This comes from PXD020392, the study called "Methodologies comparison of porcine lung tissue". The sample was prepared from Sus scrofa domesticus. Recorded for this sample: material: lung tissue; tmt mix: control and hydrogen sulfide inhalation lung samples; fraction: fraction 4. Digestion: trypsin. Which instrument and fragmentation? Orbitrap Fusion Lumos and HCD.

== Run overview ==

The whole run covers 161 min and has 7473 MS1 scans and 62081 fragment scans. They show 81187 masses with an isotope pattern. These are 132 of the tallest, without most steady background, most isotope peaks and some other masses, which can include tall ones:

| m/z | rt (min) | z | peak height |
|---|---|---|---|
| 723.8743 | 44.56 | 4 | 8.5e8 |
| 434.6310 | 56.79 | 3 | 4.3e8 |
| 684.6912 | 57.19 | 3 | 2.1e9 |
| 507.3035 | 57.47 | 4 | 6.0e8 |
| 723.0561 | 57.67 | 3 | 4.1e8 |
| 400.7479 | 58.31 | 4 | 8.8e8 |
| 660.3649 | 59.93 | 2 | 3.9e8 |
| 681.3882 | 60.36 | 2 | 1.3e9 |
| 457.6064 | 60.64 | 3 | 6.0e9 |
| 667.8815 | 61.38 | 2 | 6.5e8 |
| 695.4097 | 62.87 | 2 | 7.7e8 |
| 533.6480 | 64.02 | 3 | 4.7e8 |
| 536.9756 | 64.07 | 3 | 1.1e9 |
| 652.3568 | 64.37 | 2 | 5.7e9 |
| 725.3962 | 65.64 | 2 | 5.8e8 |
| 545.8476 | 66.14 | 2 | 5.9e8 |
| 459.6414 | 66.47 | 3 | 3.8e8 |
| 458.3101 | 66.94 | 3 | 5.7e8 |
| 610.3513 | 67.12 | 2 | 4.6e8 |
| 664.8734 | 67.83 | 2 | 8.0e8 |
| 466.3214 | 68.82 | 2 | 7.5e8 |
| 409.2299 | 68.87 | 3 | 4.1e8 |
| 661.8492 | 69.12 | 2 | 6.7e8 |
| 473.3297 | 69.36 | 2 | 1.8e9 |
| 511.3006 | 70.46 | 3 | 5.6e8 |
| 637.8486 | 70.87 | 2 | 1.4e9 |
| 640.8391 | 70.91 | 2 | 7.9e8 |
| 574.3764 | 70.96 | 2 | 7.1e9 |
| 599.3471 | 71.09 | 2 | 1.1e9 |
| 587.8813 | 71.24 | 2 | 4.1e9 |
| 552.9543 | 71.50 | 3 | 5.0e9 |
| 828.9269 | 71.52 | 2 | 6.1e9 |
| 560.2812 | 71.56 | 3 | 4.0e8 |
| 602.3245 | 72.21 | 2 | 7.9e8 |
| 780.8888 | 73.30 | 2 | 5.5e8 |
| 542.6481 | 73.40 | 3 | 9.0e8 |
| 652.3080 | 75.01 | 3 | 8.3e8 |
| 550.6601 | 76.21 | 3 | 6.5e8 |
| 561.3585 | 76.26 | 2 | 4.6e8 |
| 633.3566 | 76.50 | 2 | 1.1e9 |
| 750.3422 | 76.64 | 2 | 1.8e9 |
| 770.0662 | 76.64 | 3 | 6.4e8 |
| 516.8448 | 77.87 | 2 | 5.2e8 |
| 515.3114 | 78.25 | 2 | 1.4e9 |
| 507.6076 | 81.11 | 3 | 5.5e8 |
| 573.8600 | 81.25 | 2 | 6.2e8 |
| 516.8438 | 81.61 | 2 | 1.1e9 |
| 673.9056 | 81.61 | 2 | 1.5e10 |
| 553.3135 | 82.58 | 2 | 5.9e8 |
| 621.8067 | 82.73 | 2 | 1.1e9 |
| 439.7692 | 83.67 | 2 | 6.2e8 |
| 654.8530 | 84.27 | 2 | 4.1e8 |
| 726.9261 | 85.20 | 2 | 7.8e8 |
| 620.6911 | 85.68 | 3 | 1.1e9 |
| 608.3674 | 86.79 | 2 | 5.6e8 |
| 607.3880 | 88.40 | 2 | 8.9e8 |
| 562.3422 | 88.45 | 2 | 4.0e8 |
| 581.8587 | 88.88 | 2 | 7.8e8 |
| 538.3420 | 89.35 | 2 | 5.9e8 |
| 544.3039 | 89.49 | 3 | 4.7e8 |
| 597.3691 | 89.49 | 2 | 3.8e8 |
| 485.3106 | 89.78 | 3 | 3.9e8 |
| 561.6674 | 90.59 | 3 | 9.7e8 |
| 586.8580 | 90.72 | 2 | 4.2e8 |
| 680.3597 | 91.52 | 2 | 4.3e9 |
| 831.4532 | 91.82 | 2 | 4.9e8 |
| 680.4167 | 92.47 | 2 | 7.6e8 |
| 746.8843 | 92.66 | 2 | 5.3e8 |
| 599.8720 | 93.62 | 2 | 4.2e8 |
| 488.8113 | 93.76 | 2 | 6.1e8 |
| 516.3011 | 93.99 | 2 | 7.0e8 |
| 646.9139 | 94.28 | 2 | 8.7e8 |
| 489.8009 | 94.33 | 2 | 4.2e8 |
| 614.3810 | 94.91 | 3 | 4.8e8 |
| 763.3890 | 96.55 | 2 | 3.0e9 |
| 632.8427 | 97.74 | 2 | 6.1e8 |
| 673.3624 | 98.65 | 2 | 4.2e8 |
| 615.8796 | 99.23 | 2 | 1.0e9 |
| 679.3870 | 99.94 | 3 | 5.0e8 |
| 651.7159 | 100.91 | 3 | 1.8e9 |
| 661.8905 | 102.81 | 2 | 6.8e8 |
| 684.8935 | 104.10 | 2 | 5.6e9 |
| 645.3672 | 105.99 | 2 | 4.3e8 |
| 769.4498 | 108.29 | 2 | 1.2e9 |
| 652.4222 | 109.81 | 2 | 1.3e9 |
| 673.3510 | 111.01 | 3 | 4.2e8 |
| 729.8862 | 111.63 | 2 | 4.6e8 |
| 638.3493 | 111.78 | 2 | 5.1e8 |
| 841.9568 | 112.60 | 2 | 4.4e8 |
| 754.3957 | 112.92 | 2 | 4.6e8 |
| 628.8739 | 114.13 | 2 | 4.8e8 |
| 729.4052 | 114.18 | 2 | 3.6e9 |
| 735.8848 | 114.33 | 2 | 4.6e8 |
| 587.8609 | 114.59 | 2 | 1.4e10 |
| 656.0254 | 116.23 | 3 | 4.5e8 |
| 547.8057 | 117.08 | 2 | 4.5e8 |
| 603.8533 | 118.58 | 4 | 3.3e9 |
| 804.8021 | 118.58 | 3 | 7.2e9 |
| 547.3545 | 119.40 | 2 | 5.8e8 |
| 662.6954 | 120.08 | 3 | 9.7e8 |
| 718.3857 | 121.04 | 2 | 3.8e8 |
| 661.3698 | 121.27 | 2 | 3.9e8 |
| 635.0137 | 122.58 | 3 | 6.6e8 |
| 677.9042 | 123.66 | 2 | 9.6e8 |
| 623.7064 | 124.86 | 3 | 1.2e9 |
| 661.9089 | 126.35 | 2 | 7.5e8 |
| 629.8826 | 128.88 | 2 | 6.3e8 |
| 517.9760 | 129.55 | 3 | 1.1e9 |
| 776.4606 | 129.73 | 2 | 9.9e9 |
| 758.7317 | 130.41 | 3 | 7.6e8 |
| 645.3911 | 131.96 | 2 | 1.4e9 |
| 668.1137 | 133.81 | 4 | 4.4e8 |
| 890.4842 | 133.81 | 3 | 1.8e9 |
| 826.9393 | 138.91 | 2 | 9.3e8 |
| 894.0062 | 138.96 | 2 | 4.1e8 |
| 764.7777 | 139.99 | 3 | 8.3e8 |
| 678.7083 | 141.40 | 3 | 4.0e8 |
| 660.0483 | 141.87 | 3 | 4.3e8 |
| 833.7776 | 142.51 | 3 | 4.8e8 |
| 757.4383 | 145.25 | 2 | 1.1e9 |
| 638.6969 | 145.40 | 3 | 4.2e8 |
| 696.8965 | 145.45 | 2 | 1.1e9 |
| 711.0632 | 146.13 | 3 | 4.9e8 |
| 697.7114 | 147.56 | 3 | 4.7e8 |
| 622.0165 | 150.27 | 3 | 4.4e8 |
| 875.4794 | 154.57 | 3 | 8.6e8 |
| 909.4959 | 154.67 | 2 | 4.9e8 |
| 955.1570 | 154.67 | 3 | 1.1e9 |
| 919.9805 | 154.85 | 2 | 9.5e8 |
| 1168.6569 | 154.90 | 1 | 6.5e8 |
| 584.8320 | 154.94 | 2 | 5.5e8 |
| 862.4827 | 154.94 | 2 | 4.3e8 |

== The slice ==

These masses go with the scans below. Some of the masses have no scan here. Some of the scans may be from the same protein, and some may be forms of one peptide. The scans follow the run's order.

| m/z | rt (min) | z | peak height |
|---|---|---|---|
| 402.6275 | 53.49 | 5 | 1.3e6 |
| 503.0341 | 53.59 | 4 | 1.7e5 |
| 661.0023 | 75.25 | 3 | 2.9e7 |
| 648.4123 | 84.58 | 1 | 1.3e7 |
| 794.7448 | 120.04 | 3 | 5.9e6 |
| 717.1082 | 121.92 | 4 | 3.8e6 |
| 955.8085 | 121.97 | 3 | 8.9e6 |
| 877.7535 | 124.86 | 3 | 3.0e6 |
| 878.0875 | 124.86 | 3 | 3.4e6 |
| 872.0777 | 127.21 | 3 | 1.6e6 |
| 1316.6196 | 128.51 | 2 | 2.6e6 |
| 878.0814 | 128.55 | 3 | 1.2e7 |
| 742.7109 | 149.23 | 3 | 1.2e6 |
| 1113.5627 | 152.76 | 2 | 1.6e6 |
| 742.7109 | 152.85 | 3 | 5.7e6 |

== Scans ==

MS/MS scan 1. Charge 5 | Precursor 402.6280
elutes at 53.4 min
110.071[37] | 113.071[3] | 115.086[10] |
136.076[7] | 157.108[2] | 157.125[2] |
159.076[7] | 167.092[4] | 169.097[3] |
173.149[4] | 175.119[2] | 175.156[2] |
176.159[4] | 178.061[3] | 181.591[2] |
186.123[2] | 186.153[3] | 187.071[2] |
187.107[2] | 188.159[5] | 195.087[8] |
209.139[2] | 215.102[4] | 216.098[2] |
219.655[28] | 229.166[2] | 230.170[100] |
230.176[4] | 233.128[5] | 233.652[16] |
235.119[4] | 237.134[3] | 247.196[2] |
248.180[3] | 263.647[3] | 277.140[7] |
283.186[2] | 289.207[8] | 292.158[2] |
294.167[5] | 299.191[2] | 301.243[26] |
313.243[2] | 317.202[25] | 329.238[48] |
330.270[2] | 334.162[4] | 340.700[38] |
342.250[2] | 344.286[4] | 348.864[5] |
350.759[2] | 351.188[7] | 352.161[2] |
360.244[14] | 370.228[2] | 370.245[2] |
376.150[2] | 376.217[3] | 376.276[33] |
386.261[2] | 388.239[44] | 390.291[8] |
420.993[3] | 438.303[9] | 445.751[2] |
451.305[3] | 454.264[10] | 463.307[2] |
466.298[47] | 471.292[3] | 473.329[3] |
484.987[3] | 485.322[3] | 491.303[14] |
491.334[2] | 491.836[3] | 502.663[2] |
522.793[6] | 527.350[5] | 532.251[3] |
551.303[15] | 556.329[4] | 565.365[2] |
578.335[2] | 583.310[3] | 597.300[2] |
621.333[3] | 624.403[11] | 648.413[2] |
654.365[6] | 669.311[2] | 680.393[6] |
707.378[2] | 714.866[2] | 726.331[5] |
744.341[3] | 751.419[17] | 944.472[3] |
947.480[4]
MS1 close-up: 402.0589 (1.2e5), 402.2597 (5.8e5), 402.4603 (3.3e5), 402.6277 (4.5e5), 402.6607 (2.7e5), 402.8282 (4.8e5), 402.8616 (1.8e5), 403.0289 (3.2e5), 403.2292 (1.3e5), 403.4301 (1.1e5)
Best match: [TMT6plex]-VHVDARGHRPYDK[TMT6plex] picked at isotope +1
P(correct): 0.90
Alternative assignments: none close
Protein: Fibrinogen beta chain (A0A8D0Z5X4)
Matched peaks: 376.276 y1 | 491.303 y2 | 654.365 y3 | 522.793 y6++ | 348.864 y6+++ | 329.238 b1 | 466.298 b2 | 233.652 b2++ | 565.365 b3 | 283.186 b3++ | 680.393 b4 | 340.700 b4++ | 376.217 b5++ | 551.303 b8++ | 445.751 b6-NH3++ | 301.243 a1 | 438.303 a2 | 159.076 int(DA-CO) | 167.092 int(GH-CO) | 187.071 int(DA) | 187.107 int(VD-CO) | 195.087 int(GH) | 209.139 int(HV-CO) | 215.102 int(VD) | 237.134 int(HV) | 294.167 int(HR) | 351.188 int(RGH) | 352.161 int(HVD) | 376.150 int(PYD) | 532.251 int(RPYD) | 110.071 imm H | 136.076 imm Y | 230.170 tag ion

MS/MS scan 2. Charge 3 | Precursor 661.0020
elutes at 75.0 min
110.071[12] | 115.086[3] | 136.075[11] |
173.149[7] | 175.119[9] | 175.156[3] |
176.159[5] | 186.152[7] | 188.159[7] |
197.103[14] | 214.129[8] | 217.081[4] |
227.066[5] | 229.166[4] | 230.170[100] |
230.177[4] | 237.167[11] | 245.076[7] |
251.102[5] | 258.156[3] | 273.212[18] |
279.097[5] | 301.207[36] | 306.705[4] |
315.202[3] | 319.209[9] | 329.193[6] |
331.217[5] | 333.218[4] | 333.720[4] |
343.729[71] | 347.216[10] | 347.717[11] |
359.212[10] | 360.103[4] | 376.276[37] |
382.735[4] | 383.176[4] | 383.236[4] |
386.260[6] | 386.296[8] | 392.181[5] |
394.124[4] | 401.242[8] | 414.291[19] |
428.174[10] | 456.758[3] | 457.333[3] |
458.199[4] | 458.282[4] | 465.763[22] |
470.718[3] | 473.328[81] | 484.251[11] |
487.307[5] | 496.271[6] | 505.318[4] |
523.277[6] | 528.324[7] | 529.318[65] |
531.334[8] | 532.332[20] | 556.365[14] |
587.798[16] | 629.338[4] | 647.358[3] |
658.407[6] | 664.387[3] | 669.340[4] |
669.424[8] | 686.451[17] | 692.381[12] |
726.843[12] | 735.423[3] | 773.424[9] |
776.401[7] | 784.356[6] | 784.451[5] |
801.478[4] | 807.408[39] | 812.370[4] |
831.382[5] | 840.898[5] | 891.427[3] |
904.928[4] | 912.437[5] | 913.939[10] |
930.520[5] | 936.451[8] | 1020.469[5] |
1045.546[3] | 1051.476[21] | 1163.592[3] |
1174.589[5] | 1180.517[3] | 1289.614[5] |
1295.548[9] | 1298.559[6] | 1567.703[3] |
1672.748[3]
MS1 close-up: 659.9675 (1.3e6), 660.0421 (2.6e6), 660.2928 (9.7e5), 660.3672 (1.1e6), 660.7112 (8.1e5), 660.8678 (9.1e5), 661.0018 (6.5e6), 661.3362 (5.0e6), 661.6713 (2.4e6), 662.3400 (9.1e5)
Best match: [TMT6plex]-AIDYDEDEDGRPK[TMT6plex]
P(correct): 0.99
Alternative assignments: none close
Protein: Fibrinogen beta chain (A0A8D0Z5X4)
Matched peaks: 376.276 y1 | 473.328 y2 | 237.167 y2++ | 686.451 y4 | 343.729 y4++ | 801.478 y5 | 401.242 y5++ | 930.520 y6 | 465.763 y6++ | 1045.546 y7 | 523.277 y7++ | 1174.589 y8 | 587.798 y8++ | 1289.614 y9 | 726.843 y10++ | 1567.703 y11 | 784.356 y11++ | 840.898 y12++ | 301.207 b1 | 414.291 b2 | 529.318 b3 | 692.381 b4 | 807.408 b5 | 936.451 b6 | 1051.476 b7 | 1180.517 b8 | 1295.548 b9 | 306.705 y3-NH3++ | 669.424 y4-NH3 | 784.451 y5-NH3 | 456.758 y6-H2O++ | 273.212 a1 | 386.296 a2 | 664.387 a4 | 214.129 int(GR) | 217.081 int(DE-CO) | 227.066 int(DE-H2O) | 245.076 int(DE) | 251.102 int(DY-CO) | 279.097 int(DY) | 360.103 int(DED) | 392.181 int(IDY) | 394.124 int(DYD) | 458.199 int(EDGR) | 136.075 imm Y | 230.170 tag ion

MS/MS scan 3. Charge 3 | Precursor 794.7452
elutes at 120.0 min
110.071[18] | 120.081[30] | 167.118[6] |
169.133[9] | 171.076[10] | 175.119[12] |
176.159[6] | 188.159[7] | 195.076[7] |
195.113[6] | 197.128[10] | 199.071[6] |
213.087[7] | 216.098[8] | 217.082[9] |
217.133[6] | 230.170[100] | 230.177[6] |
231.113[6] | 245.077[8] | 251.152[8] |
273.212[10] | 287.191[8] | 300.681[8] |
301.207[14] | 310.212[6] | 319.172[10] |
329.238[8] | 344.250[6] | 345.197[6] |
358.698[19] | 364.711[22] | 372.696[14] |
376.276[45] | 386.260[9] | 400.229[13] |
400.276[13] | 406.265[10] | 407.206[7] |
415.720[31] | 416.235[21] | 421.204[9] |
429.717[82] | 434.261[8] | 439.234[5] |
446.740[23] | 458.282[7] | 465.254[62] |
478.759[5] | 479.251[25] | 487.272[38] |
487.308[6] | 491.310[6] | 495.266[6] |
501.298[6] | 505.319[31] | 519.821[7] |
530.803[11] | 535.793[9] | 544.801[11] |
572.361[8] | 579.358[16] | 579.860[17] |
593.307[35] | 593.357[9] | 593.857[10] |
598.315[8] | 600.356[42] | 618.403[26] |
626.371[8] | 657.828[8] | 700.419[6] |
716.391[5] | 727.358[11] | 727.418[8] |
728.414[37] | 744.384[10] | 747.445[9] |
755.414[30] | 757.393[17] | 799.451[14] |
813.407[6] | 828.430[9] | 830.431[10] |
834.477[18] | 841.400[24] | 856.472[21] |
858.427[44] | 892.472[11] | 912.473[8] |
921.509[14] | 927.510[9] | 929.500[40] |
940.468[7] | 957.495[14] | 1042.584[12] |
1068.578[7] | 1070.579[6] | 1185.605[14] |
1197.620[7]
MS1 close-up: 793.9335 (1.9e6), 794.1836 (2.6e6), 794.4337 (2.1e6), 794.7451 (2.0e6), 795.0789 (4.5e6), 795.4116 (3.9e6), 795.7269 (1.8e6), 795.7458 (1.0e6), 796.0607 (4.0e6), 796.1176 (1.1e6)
Best match: [TMT6plex]-RDNENVIN[Deamidated]EFSSELEK[TMT6plex]
P(correct): 0.99
Alternative assignments: none close
Protein: Fibrinogen beta chain (A0A8D0Z5X4)
Matched peaks: 376.276 y1 | 505.319 y2 | 618.403 y3 | 747.445 y4 | 834.477 y5 | 921.509 y6 | 1068.578 y7 | 1197.620 y8 | 501.298 b2 | 251.152 b2++ | 744.384 b4 | 372.696 b4++ | 858.427 b5 | 429.717 b5++ | 957.495 b6 | 479.251 b6++ | 1070.579 b7 | 535.793 b7++ | 1185.605 b8 | 593.307 b8++ | 657.828 b9++ | 487.308 y2-H2O | 598.315 b3-NH3 | 727.358 b4-NH3 | 841.400 b5-NH3 | 421.204 b5-NH3++ | 940.468 b6-NH3 | 716.391 a4 | 830.431 a5 | 929.500 a6 | 1042.584 a7 | 120.081 imm F | 230.170 tag ion

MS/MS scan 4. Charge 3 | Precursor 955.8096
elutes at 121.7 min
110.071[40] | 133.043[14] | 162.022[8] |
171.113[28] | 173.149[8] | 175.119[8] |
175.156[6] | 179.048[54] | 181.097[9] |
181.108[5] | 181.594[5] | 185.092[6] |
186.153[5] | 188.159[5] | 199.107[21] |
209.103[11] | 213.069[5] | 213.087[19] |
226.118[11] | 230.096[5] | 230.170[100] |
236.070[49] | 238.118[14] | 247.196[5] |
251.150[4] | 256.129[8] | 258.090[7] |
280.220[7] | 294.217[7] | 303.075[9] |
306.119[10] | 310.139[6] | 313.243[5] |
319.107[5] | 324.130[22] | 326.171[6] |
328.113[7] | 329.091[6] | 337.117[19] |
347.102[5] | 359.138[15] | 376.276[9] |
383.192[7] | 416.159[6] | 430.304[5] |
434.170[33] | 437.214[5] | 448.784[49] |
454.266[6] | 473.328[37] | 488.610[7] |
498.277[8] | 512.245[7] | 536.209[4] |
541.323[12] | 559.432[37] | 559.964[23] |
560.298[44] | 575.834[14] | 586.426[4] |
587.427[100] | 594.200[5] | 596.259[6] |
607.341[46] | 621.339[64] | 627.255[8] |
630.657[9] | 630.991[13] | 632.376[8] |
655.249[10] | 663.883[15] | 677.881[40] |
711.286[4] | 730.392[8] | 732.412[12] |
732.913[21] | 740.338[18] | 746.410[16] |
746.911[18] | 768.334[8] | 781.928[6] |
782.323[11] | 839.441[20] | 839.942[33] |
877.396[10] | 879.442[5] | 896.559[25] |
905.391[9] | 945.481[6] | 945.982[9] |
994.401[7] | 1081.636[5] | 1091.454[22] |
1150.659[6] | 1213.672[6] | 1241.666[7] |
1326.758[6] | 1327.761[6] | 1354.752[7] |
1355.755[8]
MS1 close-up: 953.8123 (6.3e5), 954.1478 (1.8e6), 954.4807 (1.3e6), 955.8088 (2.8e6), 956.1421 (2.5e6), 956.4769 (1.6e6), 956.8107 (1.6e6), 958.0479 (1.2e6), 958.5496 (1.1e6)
Best match: [TMT6plex]-K[TMT6plex]PPDAGGC[Carbamidomethyl]LHADPDLGVLC[Carbamidomethyl]PTGC[Carbamidomethyl]
P(correct): 0.99
Alternative assignments: none close
Protein: Fibrinogen beta chain (A0A8D0Z5X4)
Matched peaks: 179.048 y1 | 236.070 y2 | 337.117 y3 | 434.170 y4 | 594.200 y5 | 587.427 b1 | 294.217 b1++ | 896.559 b4 | 448.784 b4++ | 1081.636 b7 | 541.323 b7++ | 1241.666 b8 | 621.339 b8++ | 1354.752 b9 | 677.881 b9++ | 746.410 b10++ | 781.928 b11++ | 839.441 b12++ | 945.481 b14++ | 319.107 y3-H2O | 416.159 y4-H2O | 559.432 a1 | 1213.672 a8 | 1326.758 a9 | 171.113 int(LG) | 181.097 int(PT-H2O) | 181.108 int(HA-CO) | 185.092 int(PD-CO) | 199.107 int(PT) | 209.103 int(HA) | 213.087 int(PD) | 230.096 int(C[Carbamidomethyl]P-CO) | 238.118 int(PTG-H2O) | 251.150 int(LH) | 256.129 int(PTG) | 258.090 int(C[Carbamidomethyl]P) | 310.139 int(PPD) | 324.130 int(HAD) | 326.171 int(PDL) | 328.113 int(DPD) | 359.138 int(C[Carbamidomethyl]PT) | 383.192 int(PDLG) | 437.214 int(LHAD) | 110.071 imm H | 133.043 imm C(cam) | 230.170 tag ion | 746.911 b10++ isotope | 839.942 b12++ isotope | 945.982 b14++ isotope | 1327.761 a9 isotope | 1355.755 b9 isotope

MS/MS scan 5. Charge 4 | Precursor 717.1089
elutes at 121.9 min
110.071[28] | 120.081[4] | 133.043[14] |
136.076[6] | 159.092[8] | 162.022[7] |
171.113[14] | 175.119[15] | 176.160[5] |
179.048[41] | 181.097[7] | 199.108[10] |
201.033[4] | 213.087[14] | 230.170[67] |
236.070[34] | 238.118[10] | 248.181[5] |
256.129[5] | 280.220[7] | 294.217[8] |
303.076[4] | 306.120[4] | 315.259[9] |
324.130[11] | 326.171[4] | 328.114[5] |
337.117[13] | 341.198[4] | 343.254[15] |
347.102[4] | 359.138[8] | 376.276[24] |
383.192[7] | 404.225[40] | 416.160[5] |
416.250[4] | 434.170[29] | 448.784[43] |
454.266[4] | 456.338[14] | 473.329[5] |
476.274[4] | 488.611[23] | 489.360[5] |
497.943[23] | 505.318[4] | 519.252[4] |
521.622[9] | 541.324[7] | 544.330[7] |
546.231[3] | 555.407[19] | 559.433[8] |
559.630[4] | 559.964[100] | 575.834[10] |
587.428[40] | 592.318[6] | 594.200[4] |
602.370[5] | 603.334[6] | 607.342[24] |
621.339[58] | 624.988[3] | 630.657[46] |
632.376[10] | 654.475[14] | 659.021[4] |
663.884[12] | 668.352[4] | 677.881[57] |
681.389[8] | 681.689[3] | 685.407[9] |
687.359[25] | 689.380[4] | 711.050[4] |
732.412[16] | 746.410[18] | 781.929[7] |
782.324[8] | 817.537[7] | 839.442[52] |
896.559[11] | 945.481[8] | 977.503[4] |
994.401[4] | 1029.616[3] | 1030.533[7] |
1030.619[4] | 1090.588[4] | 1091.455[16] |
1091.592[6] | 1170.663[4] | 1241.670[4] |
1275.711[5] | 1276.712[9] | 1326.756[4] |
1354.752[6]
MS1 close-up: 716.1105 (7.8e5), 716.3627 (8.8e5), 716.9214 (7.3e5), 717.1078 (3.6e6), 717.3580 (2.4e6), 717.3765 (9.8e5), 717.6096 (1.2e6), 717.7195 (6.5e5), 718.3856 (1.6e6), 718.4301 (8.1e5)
Same neutral mass as scan 4, at another charge and at about the same time. The peaks in common include scan 4's b11++, b12++, b14++, y1, y2, y3, y4 and y5.
Best match: [TMT6plex]-K[TMT6plex]PPDAGGC[Carbamidomethyl]LHADPDLGVLC[Carbamidomethyl]PTGC[Carbamidomethyl]
P(correct): 0.99
Alternative assignments: none close
Protein: Fibrinogen beta chain (A0A8D0Z5X4)
Matched peaks: 179.048 y1 | 236.070 y2 | 337.117 y3 | 434.170 y4 | 594.200 y5 | 587.428 b1 | 294.217 b1++ | 896.559 b4 | 448.784 b4++ | 541.324 b7++ | 1241.670 b8 | 621.339 b8++ | 1354.752 b9 | 677.881 b9++ | 746.410 b10++ | 497.943 b10+++ | 781.929 b11++ | 521.622 b11+++ | 839.442 b12++ | 559.964 b12+++ | 592.318 b13+++ | 945.481 b14++ | 630.657 b14+++ | 668.352 b15+++ | 1030.533 b16++ | 687.359 b16+++ | 416.160 y4-H2O | 559.433 a1 | 1326.756 a9 | 171.113 int(LG) | 181.097 int(PT-H2O) | 199.108 int(PT) | 213.087 int(PD) | 238.118 int(PTG-H2O) | 256.129 int(PTG) | 324.130 int(HAD) | 326.171 int(PDL) | 328.114 int(DPD) | 359.138 int(C[Carbamidomethyl]PT) | 383.192 int(PDLG) | 110.071 imm H | 133.043 imm C(cam) | 230.170 tag ion

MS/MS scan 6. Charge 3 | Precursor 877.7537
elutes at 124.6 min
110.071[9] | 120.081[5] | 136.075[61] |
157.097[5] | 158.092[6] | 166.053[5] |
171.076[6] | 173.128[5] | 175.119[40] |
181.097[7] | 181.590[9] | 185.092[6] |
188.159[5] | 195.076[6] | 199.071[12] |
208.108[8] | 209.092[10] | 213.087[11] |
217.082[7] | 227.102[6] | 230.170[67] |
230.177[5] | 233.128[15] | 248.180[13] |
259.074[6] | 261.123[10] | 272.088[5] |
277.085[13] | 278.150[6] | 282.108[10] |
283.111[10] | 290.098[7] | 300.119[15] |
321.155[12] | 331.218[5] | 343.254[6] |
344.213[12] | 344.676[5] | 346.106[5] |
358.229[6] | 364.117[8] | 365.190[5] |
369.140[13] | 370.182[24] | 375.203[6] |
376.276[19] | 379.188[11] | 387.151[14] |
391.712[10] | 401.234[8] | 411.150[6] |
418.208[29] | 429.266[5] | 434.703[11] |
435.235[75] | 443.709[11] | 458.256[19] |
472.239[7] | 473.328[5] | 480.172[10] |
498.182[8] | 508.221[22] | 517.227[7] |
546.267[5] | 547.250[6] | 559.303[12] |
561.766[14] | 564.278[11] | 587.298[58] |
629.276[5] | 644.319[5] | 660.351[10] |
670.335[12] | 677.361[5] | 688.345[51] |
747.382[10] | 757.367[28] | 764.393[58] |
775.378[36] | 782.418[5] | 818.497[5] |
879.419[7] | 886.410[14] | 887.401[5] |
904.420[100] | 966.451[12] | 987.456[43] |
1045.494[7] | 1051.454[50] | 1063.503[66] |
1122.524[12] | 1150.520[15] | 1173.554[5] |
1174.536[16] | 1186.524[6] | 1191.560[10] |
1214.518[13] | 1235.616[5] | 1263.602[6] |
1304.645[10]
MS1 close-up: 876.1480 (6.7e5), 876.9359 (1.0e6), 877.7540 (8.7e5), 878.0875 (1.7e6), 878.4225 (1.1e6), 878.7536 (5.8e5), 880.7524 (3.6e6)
Best match: [TMT6plex]-NGGETSEM[Oxidation]YLIQPSDSIEPYR
P(correct): 0.99
Alternative assignments: none close
Protein: Fibrinogen beta chain (A0A8D0Z5X4)
Matched peaks: 175.119 y1 | 435.235 y3 | 564.278 y4 | 677.361 y5 | 764.393 y6 | 879.419 y7 | 966.451 y8 | 1063.503 y9 | 1191.560 y10 | 1304.645 y11 | 344.213 b1 | 401.234 b2 | 458.256 b3 | 587.298 b4 | 688.345 b5 | 775.378 b6 | 904.420 b7 | 1051.454 b8 | 1214.518 b9 | 158.092 y1-NH3 | 321.155 y2-NH3 | 418.208 y3-NH3 | 546.267 y4-H2O | 547.250 y4-NH3 | 1045.494 y9-H2O | 1173.554 y10-H2O | 1174.536 y10-NH3 | 644.319 y11-NH3++ | 670.335 b5-H2O | 757.367 b6-H2O | 886.410 b7-H2O | 887.401 b7-NH3 | 987.456 b8-CH4SO | 1150.520 b9-CH4SO | 1263.602 b10-CH4SO | 559.303 a4 | 660.351 a5 | 747.382 a6 | 1186.524 a9 | 157.097 int(PS-CO) | 185.092 int(PS) | 199.071 int(SE-H2O) | 209.092 int(EP-H2O) | 217.082 int(SE) | 227.102 int(EP) | 233.128 int(PY-CO) | 259.074 int(EM[Oxidation]-H2O) | 261.123 int(PY) | 272.088 int(SDS-H2O) | 277.085 int(EM[Oxidation]) | 282.108 int(PSD-H2O) | 290.098 int(SDS) | 300.119 int(PSD) | 346.106 int(SEM[Oxidation]-H2O) | 364.117 int(SEM[Oxidation]) | 387.151 int(PSDS) | 629.276 int(PSDSIE) | 136.075 imm Y | 230.170 tag ion

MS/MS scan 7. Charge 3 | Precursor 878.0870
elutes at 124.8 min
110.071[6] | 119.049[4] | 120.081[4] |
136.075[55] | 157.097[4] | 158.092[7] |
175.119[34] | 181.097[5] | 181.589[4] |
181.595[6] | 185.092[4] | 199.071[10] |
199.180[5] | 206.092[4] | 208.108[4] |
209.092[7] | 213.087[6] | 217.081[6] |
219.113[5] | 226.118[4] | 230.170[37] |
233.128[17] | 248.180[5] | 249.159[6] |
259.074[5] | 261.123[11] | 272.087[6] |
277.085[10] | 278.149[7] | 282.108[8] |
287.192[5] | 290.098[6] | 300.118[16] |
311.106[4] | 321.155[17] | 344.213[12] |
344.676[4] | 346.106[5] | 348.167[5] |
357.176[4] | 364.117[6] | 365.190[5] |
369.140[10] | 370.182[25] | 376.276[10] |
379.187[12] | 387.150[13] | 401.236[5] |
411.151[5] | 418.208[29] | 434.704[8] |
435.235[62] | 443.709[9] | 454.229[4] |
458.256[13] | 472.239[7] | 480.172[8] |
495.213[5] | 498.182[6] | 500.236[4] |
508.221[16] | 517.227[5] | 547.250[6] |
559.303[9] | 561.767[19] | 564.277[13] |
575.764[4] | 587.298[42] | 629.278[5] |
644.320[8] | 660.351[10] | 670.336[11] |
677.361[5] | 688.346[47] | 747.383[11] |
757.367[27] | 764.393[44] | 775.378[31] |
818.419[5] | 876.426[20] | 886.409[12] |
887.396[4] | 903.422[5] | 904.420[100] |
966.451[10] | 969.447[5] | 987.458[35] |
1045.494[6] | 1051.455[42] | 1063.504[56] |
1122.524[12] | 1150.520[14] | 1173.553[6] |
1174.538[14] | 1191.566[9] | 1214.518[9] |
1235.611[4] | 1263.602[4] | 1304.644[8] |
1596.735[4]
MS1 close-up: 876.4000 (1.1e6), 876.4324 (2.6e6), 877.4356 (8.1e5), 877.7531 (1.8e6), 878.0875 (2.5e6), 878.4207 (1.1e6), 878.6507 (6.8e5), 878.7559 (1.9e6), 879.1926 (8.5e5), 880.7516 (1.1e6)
Best match: [TMT6plex]-NGGETSEM[Oxidation]YLIQPSDSIEPYR picked at isotope +1
P(correct): 0.99
Alternative assignments: none close
Protein: Fibrinogen beta chain (A0A8D0Z5X4)
Matched peaks: 175.119 y1 | 435.235 y3 | 564.277 y4 | 677.361 y5 | 764.393 y6 | 966.451 y8 | 1063.504 y9 | 1191.566 y10 | 1304.644 y11 | 344.213 b1 | 401.236 b2 | 458.256 b3 | 587.298 b4 | 688.346 b5 | 775.378 b6 | 904.420 b7 | 1051.455 b8 | 1214.518 b9 | 158.092 y1-NH3 | 321.155 y2-NH3 | 418.208 y3-NH3 | 547.250 y4-NH3 | 1045.494 y9-H2O | 1173.553 y10-H2O | 1174.538 y10-NH3 | 644.320 y11-NH3++ | 670.336 b5-H2O | 757.367 b6-H2O | 886.409 b7-H2O | 887.396 b7-NH3 | 987.458 b8-CH4SO | 1150.520 b9-CH4SO | 1263.602 b10-CH4SO | 559.303 a4 | 660.351 a5 | 747.383 a6 | 876.426 a7 | 157.097 int(PS-CO) | 185.092 int(PS) | 199.071 int(SE-H2O) | 217.081 int(SE) | 226.118 int(QP) | 233.128 int(PY-CO) | 259.074 int(EM[Oxidation]-H2O) | 261.123 int(PY) | 272.087 int(SDS-H2O) | 277.085 int(EM[Oxidation]) | 282.108 int(PSD-H2O) | 290.098 int(SDS) | 300.118 int(PSD) | 311.106 int(M[Oxidation]Y) | 346.106 int(SEM[Oxidation]-H2O) | 364.117 int(SEM[Oxidation]) | 387.150 int(PSDS) | 500.236 int(PSDSI) | 629.278 int(PSDSIE) | 136.075 imm Y | 230.170 tag ion

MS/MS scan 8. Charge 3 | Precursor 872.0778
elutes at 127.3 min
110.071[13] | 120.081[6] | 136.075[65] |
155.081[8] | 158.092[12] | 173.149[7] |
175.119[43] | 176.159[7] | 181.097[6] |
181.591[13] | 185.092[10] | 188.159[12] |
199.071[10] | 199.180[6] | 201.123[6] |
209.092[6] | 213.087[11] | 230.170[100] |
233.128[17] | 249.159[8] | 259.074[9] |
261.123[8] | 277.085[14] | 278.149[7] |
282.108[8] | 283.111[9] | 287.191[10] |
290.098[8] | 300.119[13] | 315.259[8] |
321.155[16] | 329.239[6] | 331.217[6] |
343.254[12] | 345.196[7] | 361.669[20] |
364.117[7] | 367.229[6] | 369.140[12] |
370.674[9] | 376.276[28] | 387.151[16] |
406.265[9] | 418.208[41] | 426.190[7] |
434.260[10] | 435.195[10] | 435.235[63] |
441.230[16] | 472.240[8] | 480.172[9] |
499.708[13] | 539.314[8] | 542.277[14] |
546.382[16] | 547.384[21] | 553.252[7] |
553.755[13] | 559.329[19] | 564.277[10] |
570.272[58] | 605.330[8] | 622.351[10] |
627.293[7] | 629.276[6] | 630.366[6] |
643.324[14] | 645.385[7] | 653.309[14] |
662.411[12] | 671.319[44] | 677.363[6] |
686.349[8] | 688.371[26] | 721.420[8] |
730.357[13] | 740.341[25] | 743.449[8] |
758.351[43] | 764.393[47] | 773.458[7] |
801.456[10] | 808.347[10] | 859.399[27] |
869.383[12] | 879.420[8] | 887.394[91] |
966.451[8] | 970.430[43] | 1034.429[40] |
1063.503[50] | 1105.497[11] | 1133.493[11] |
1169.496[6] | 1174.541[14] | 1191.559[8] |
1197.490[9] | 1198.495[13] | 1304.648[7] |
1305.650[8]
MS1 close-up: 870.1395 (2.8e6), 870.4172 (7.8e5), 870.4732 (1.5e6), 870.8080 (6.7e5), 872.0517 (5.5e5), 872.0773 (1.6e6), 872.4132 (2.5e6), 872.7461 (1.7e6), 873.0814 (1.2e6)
Against scan 6, the neutral mass is about 17.03 Da lighter. Shared peaks include that scan's y4, y5, y6, y7, y8, y9, y10 and y11. Moved by the same mass: scan 6's b3 to 441.230, b4 to 570.272, b5 to 671.319, b6 to 758.351, b7 to 887.394.
Best match: [TMT6plex]-N[Ammonia-loss]GGETSEM[Oxidation]YLIQPSDSIEPYR
P(correct): 0.70
Alternative assignments: none close
Protein: Fibrinogen beta chain (A0A8D0Z5X4), if the peptide is right
Matched peaks: 175.119 y1 | 435.235 y3 | 564.277 y4 | 677.363 y5 | 764.393 y6 | 879.420 y7 | 966.451 y8 | 1063.503 y9 | 1191.559 y10 | 1304.648 y11 | 441.230 b3 | 570.272 b4 | 671.319 b5 | 758.351 b6 | 887.394 b7 | 1034.429 b8 | 1197.490 b9 | 158.092 y1-NH3 | 321.155 y2-NH3 | 418.208 y3-NH3 | 1174.541 y10-NH3 | 653.309 b5-H2O | 740.341 b6-H2O | 869.383 b7-H2O | 970.430 b8-CH4SO | 1133.493 b9-CH4SO | 542.277 a4 | 643.324 a5 | 730.357 a6 | 859.399 a7 | 1169.496 a9 | 185.092 int(PS) | 201.123 int(SI) | 233.128 int(PY-CO) | 259.074 int(EM[Oxidation]-H2O) | 261.123 int(PY) | 277.085 int(EM[Oxidation]) | 282.108 int(PSD-H2O) | 290.098 int(SDS) | 300.119 int(PSD) | 364.117 int(SEM[Oxidation]) | 387.151 int(PSDS) | 629.276 int(PSDSIE) | 136.075 imm Y | 230.170 tag ion | 1198.495 b9 isotope | 1305.650 y11 isotope

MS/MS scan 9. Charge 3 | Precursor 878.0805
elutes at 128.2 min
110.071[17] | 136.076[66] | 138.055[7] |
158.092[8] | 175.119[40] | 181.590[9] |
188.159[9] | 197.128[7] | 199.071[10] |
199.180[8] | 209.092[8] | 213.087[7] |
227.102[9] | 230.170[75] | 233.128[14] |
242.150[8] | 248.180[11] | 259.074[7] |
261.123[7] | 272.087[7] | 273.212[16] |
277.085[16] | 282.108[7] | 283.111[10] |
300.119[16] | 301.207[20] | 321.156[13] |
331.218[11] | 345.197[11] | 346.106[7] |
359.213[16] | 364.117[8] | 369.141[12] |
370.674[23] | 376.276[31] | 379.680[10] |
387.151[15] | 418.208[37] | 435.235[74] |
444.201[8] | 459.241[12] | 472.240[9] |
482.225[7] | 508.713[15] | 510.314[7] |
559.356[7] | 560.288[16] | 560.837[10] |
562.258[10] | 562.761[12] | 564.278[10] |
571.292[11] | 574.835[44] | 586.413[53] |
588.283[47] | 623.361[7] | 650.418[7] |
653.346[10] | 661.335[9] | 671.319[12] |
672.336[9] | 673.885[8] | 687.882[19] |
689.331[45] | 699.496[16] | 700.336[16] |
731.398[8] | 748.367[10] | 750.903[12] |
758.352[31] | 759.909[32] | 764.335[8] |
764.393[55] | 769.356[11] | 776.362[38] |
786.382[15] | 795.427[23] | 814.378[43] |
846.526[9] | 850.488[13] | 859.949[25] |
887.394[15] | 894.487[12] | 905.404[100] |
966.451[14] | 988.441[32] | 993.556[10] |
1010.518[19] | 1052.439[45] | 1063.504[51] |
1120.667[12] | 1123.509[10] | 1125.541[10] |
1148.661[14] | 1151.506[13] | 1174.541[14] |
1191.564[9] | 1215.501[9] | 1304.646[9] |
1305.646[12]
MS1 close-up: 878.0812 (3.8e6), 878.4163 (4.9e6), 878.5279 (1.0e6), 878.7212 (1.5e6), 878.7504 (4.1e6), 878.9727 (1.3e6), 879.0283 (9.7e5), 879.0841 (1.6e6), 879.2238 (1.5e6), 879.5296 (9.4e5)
Against scan 6, the neutral mass is about 0.98 Da heavier. Recurring here: that scan's y1, y3, y4, y6, y8, y9, y10 and y11. Moved by the same mass: scan 6's b1 to 345.197, b3 to 459.241, b4 to 588.283, b5 to 689.331, b6 to 776.362.
Best match: [TMT6plex]-N[Deamidated]GGETSEM[Oxidation]YLIQPSDSIEPYR
P(correct): 0.99
Alternative assignments: none close
Protein: Fibrinogen beta chain (A0A8D0Z5X4)
Matched peaks: 175.119 y1 | 435.235 y3 | 564.278 y4 | 764.393 y6 | 966.451 y8 | 1063.504 y9 | 1191.564 y10 | 1304.646 y11 | 345.197 b1 | 459.241 b3 | 588.283 b4 | 689.331 b5 | 776.362 b6 | 905.404 b7 | 1052.439 b8 | 1215.501 b9 | 158.092 y1-NH3 | 321.156 y2-NH3 | 418.208 y3-NH3 | 1174.541 y10-NH3 | 671.319 b5-H2O | 758.352 b6-H2O | 887.394 b7-H2O | 988.441 b8-CH4SO | 1151.506 b9-CH4SO | 560.288 a4 | 661.335 a5 | 748.367 a6 | 209.092 int(EP-H2O) | 227.102 int(EP) | 233.128 int(PY-CO) | 242.150 int(IQ) | 259.074 int(EM[Oxidation]-H2O) | 261.123 int(PY) | 277.085 int(EM[Oxidation]) | 282.108 int(PSD-H2O) | 300.119 int(PSD) | 346.106 int(SEM[Oxidation]-H2O) | 364.117 int(SEM[Oxidation]) | 387.151 int(PSDS) | 136.076 imm Y | 230.170 tag ion | 1305.646 y11 isotope

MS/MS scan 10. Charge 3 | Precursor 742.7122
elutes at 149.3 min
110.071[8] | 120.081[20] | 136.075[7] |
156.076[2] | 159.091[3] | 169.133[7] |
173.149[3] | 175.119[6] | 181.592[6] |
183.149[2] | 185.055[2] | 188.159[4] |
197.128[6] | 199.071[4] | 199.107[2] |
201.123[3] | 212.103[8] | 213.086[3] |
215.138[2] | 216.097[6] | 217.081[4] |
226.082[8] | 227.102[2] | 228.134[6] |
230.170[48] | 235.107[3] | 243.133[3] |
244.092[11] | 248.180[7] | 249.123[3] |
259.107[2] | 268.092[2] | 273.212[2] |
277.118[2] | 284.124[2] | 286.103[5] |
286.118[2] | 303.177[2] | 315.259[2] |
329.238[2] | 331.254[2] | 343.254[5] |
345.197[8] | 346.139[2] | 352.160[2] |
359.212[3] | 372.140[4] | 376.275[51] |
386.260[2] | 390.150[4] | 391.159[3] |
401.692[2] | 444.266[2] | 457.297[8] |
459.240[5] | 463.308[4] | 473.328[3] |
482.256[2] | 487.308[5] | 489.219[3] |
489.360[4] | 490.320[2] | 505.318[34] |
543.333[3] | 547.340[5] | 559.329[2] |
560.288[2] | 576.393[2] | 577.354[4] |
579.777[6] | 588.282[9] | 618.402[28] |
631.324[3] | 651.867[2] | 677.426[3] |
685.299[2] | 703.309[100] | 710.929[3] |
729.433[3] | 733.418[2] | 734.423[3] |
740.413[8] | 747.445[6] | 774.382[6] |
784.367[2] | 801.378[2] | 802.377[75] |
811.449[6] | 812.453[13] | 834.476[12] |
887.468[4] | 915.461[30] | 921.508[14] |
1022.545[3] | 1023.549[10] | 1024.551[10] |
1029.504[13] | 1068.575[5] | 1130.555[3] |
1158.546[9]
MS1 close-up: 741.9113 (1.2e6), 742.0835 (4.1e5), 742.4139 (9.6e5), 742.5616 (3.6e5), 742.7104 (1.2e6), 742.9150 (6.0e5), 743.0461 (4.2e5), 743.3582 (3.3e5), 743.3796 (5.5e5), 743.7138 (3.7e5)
Against scan 3, this peptide measures about 156.10 Da lighter. The peaks in common include that scan's y1, y2, y3, y4, y5, y6 and y7. Shifted by that mass: that scan's b2 to 345.197 (b1 here), b4 to 588.282 (b3 here), b8 to 1029.504 (b7 here).
Best match: [TMT6plex]-DNEN[Deamidated]VINEFSSELEK[TMT6plex]
P(correct): 0.99
Alternative assignments: none close
Protein: Fibrinogen beta chain (A0A8D0Z5X4)
Matched peaks: 376.275 y1 | 505.318 y2 | 618.402 y3 | 747.445 y4 | 834.476 y5 | 921.508 y6 | 1068.575 y7 | 345.197 b1 | 459.240 b2 | 588.282 b3 | 703.309 b4 | 802.377 b5 | 915.461 b6 | 1029.504 b7 | 1158.546 b8 | 487.308 y2-H2O | 729.433 y4-H2O | 685.299 b4-H2O | 784.367 b5-H2O | 560.288 a3 | 774.382 a5 | 887.468 a6 | 1130.555 a8 | 199.071 int(SE-H2O) | 215.138 int(EL-CO) | 216.097 int(NE-CO) | 217.081 int(SE) | 226.082 int(NE-H2O) | 228.134 int(IN) | 235.107 int(FS) | 243.133 int(EL) | 244.092 int(NE) | 249.123 int(EF-CO) | 259.107 int(EF-H2O) | 277.118 int(EF) | 391.159 int(NEF) | 120.081 imm F | 230.170 tag ion

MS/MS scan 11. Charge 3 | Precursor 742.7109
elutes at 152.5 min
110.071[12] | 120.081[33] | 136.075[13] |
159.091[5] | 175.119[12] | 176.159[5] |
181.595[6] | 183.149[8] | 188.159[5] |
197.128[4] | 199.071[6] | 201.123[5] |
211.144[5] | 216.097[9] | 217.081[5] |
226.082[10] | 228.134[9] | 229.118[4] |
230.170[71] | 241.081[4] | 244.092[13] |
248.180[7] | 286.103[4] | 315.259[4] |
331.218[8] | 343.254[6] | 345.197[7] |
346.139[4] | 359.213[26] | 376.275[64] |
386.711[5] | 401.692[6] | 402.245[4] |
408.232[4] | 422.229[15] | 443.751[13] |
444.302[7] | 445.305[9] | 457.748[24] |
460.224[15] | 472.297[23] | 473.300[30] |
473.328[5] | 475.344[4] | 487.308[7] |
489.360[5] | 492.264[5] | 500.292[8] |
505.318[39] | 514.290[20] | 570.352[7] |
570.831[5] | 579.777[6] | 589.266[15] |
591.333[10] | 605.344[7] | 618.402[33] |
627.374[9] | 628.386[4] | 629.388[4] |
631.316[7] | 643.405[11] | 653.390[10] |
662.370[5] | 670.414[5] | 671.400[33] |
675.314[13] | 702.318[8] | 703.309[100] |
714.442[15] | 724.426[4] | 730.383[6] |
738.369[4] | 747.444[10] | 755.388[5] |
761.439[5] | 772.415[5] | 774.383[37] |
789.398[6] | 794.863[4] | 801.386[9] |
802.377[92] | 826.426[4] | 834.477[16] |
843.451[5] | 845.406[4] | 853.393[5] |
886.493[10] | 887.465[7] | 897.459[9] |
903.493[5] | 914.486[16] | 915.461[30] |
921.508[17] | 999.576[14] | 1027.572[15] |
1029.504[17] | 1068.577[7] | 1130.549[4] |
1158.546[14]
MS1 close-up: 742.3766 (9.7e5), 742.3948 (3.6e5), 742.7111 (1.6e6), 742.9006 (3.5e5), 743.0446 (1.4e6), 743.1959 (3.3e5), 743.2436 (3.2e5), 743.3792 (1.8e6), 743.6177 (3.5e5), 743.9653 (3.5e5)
Same precursor as scan 10, but 3 min later. A modification may sit on another residue here, which would move the fragments between the two sites. Recurring here: scan 10's b8, y1, y2, y3, y4, y5, y6 and y7.
Best match: [TMT6plex]-DN[Deamidated]ENVINEFSSELEK[TMT6plex]
P(correct): 0.99
Alternative assignments: none close
Protein: Fibrinogen beta chain (A0A8D0Z5X4)
Matched peaks: 376.275 y1 | 505.318 y2 | 618.402 y3 | 747.444 y4 | 834.477 y5 | 921.508 y6 | 1068.577 y7 | 345.197 b1 | 460.224 b2 | 589.266 b3 | 703.309 b4 | 802.377 b5 | 915.461 b6 | 1029.504 b7 | 1158.546 b8 | 487.308 y2-H2O | 903.493 y6-H2O | 897.459 b6-H2O | 675.314 a4 | 774.383 a5 | 887.465 a6 | 1130.549 a8 | 199.071 int(SE-H2O) | 216.097 int(EN-CO) | 217.081 int(SE) | 226.082 int(EN-H2O) | 228.134 int(IN) | 244.092 int(EN) | 120.081 imm F | 230.170 tag ion

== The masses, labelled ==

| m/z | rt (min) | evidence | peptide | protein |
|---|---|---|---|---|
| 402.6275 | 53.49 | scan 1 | [TMT6plex]-VHVDARGHRPYDK[TMT6plex] picked at isotope +1 | Fibrinogen beta chain (A0A8D0Z5X4) |
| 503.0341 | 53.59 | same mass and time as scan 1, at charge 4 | [TMT6plex]-VHVDARGHRPYDK[TMT6plex] picked at isotope +1 | Fibrinogen beta chain (A0A8D0Z5X4) |
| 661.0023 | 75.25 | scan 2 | [TMT6plex]-AIDYDEDEDGRPK[TMT6plex] | Fibrinogen beta chain (A0A8D0Z5X4) |
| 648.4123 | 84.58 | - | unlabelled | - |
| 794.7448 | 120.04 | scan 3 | [TMT6plex]-RDNENVIN[Deamidated]EFSSELEK[TMT6plex] | Fibrinogen beta chain (A0A8D0Z5X4) |
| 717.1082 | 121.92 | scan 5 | [TMT6plex]-K[TMT6plex]PPDAGGC[Carbamidomethyl]LHADPDLGVLC[Carbamidomethyl]PTGC[Carbamidomethyl] | Fibrinogen beta chain (A0A8D0Z5X4) |
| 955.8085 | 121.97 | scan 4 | [TMT6plex]-K[TMT6plex]PPDAGGC[Carbamidomethyl]LHADPDLGVLC[Carbamidomethyl]PTGC[Carbamidomethyl] | Fibrinogen beta chain (A0A8D0Z5X4) |
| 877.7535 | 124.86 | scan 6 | [TMT6plex]-NGGETSEM[Oxidation]YLIQPSDSIEPYR | Fibrinogen beta chain (A0A8D0Z5X4) |
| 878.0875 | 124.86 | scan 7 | [TMT6plex]-NGGETSEM[Oxidation]YLIQPSDSIEPYR picked at isotope +1 | Fibrinogen beta chain (A0A8D0Z5X4) |
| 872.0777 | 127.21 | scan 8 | [TMT6plex]-N[Ammonia-loss]GGETSEM[Oxidation]YLIQPSDSIEPYR (uncertain) | Fibrinogen beta chain (A0A8D0Z5X4), if the peptide is right |
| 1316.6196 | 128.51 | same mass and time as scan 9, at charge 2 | [TMT6plex]-N[Deamidated]GGETSEM[Oxidation]YLIQPSDSIEPYR | Fibrinogen beta chain (A0A8D0Z5X4) |
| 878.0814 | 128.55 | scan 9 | [TMT6plex]-N[Deamidated]GGETSEM[Oxidation]YLIQPSDSIEPYR | Fibrinogen beta chain (A0A8D0Z5X4) |
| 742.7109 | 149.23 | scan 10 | [TMT6plex]-DNEN[Deamidated]VINEFSSELEK[TMT6plex] | Fibrinogen beta chain (A0A8D0Z5X4) |
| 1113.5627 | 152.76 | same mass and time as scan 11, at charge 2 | [TMT6plex]-DN[Deamidated]ENVINEFSSELEK[TMT6plex] | Fibrinogen beta chain (A0A8D0Z5X4) |
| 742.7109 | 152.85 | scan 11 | [TMT6plex]-DN[Deamidated]ENVINEFSSELEK[TMT6plex] | Fibrinogen beta chain (A0A8D0Z5X4) |

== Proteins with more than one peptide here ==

- Scans 1, 2, 3, 4, 5, 6, 7, 9, 10 and 11: 6 peptides of Fibrinogen beta chain (A0A8D0Z5X4). These scans cover residues 30-55, 92-114, 167-182 and 251-271 of its 534 residues. Scan 8 may belong here too.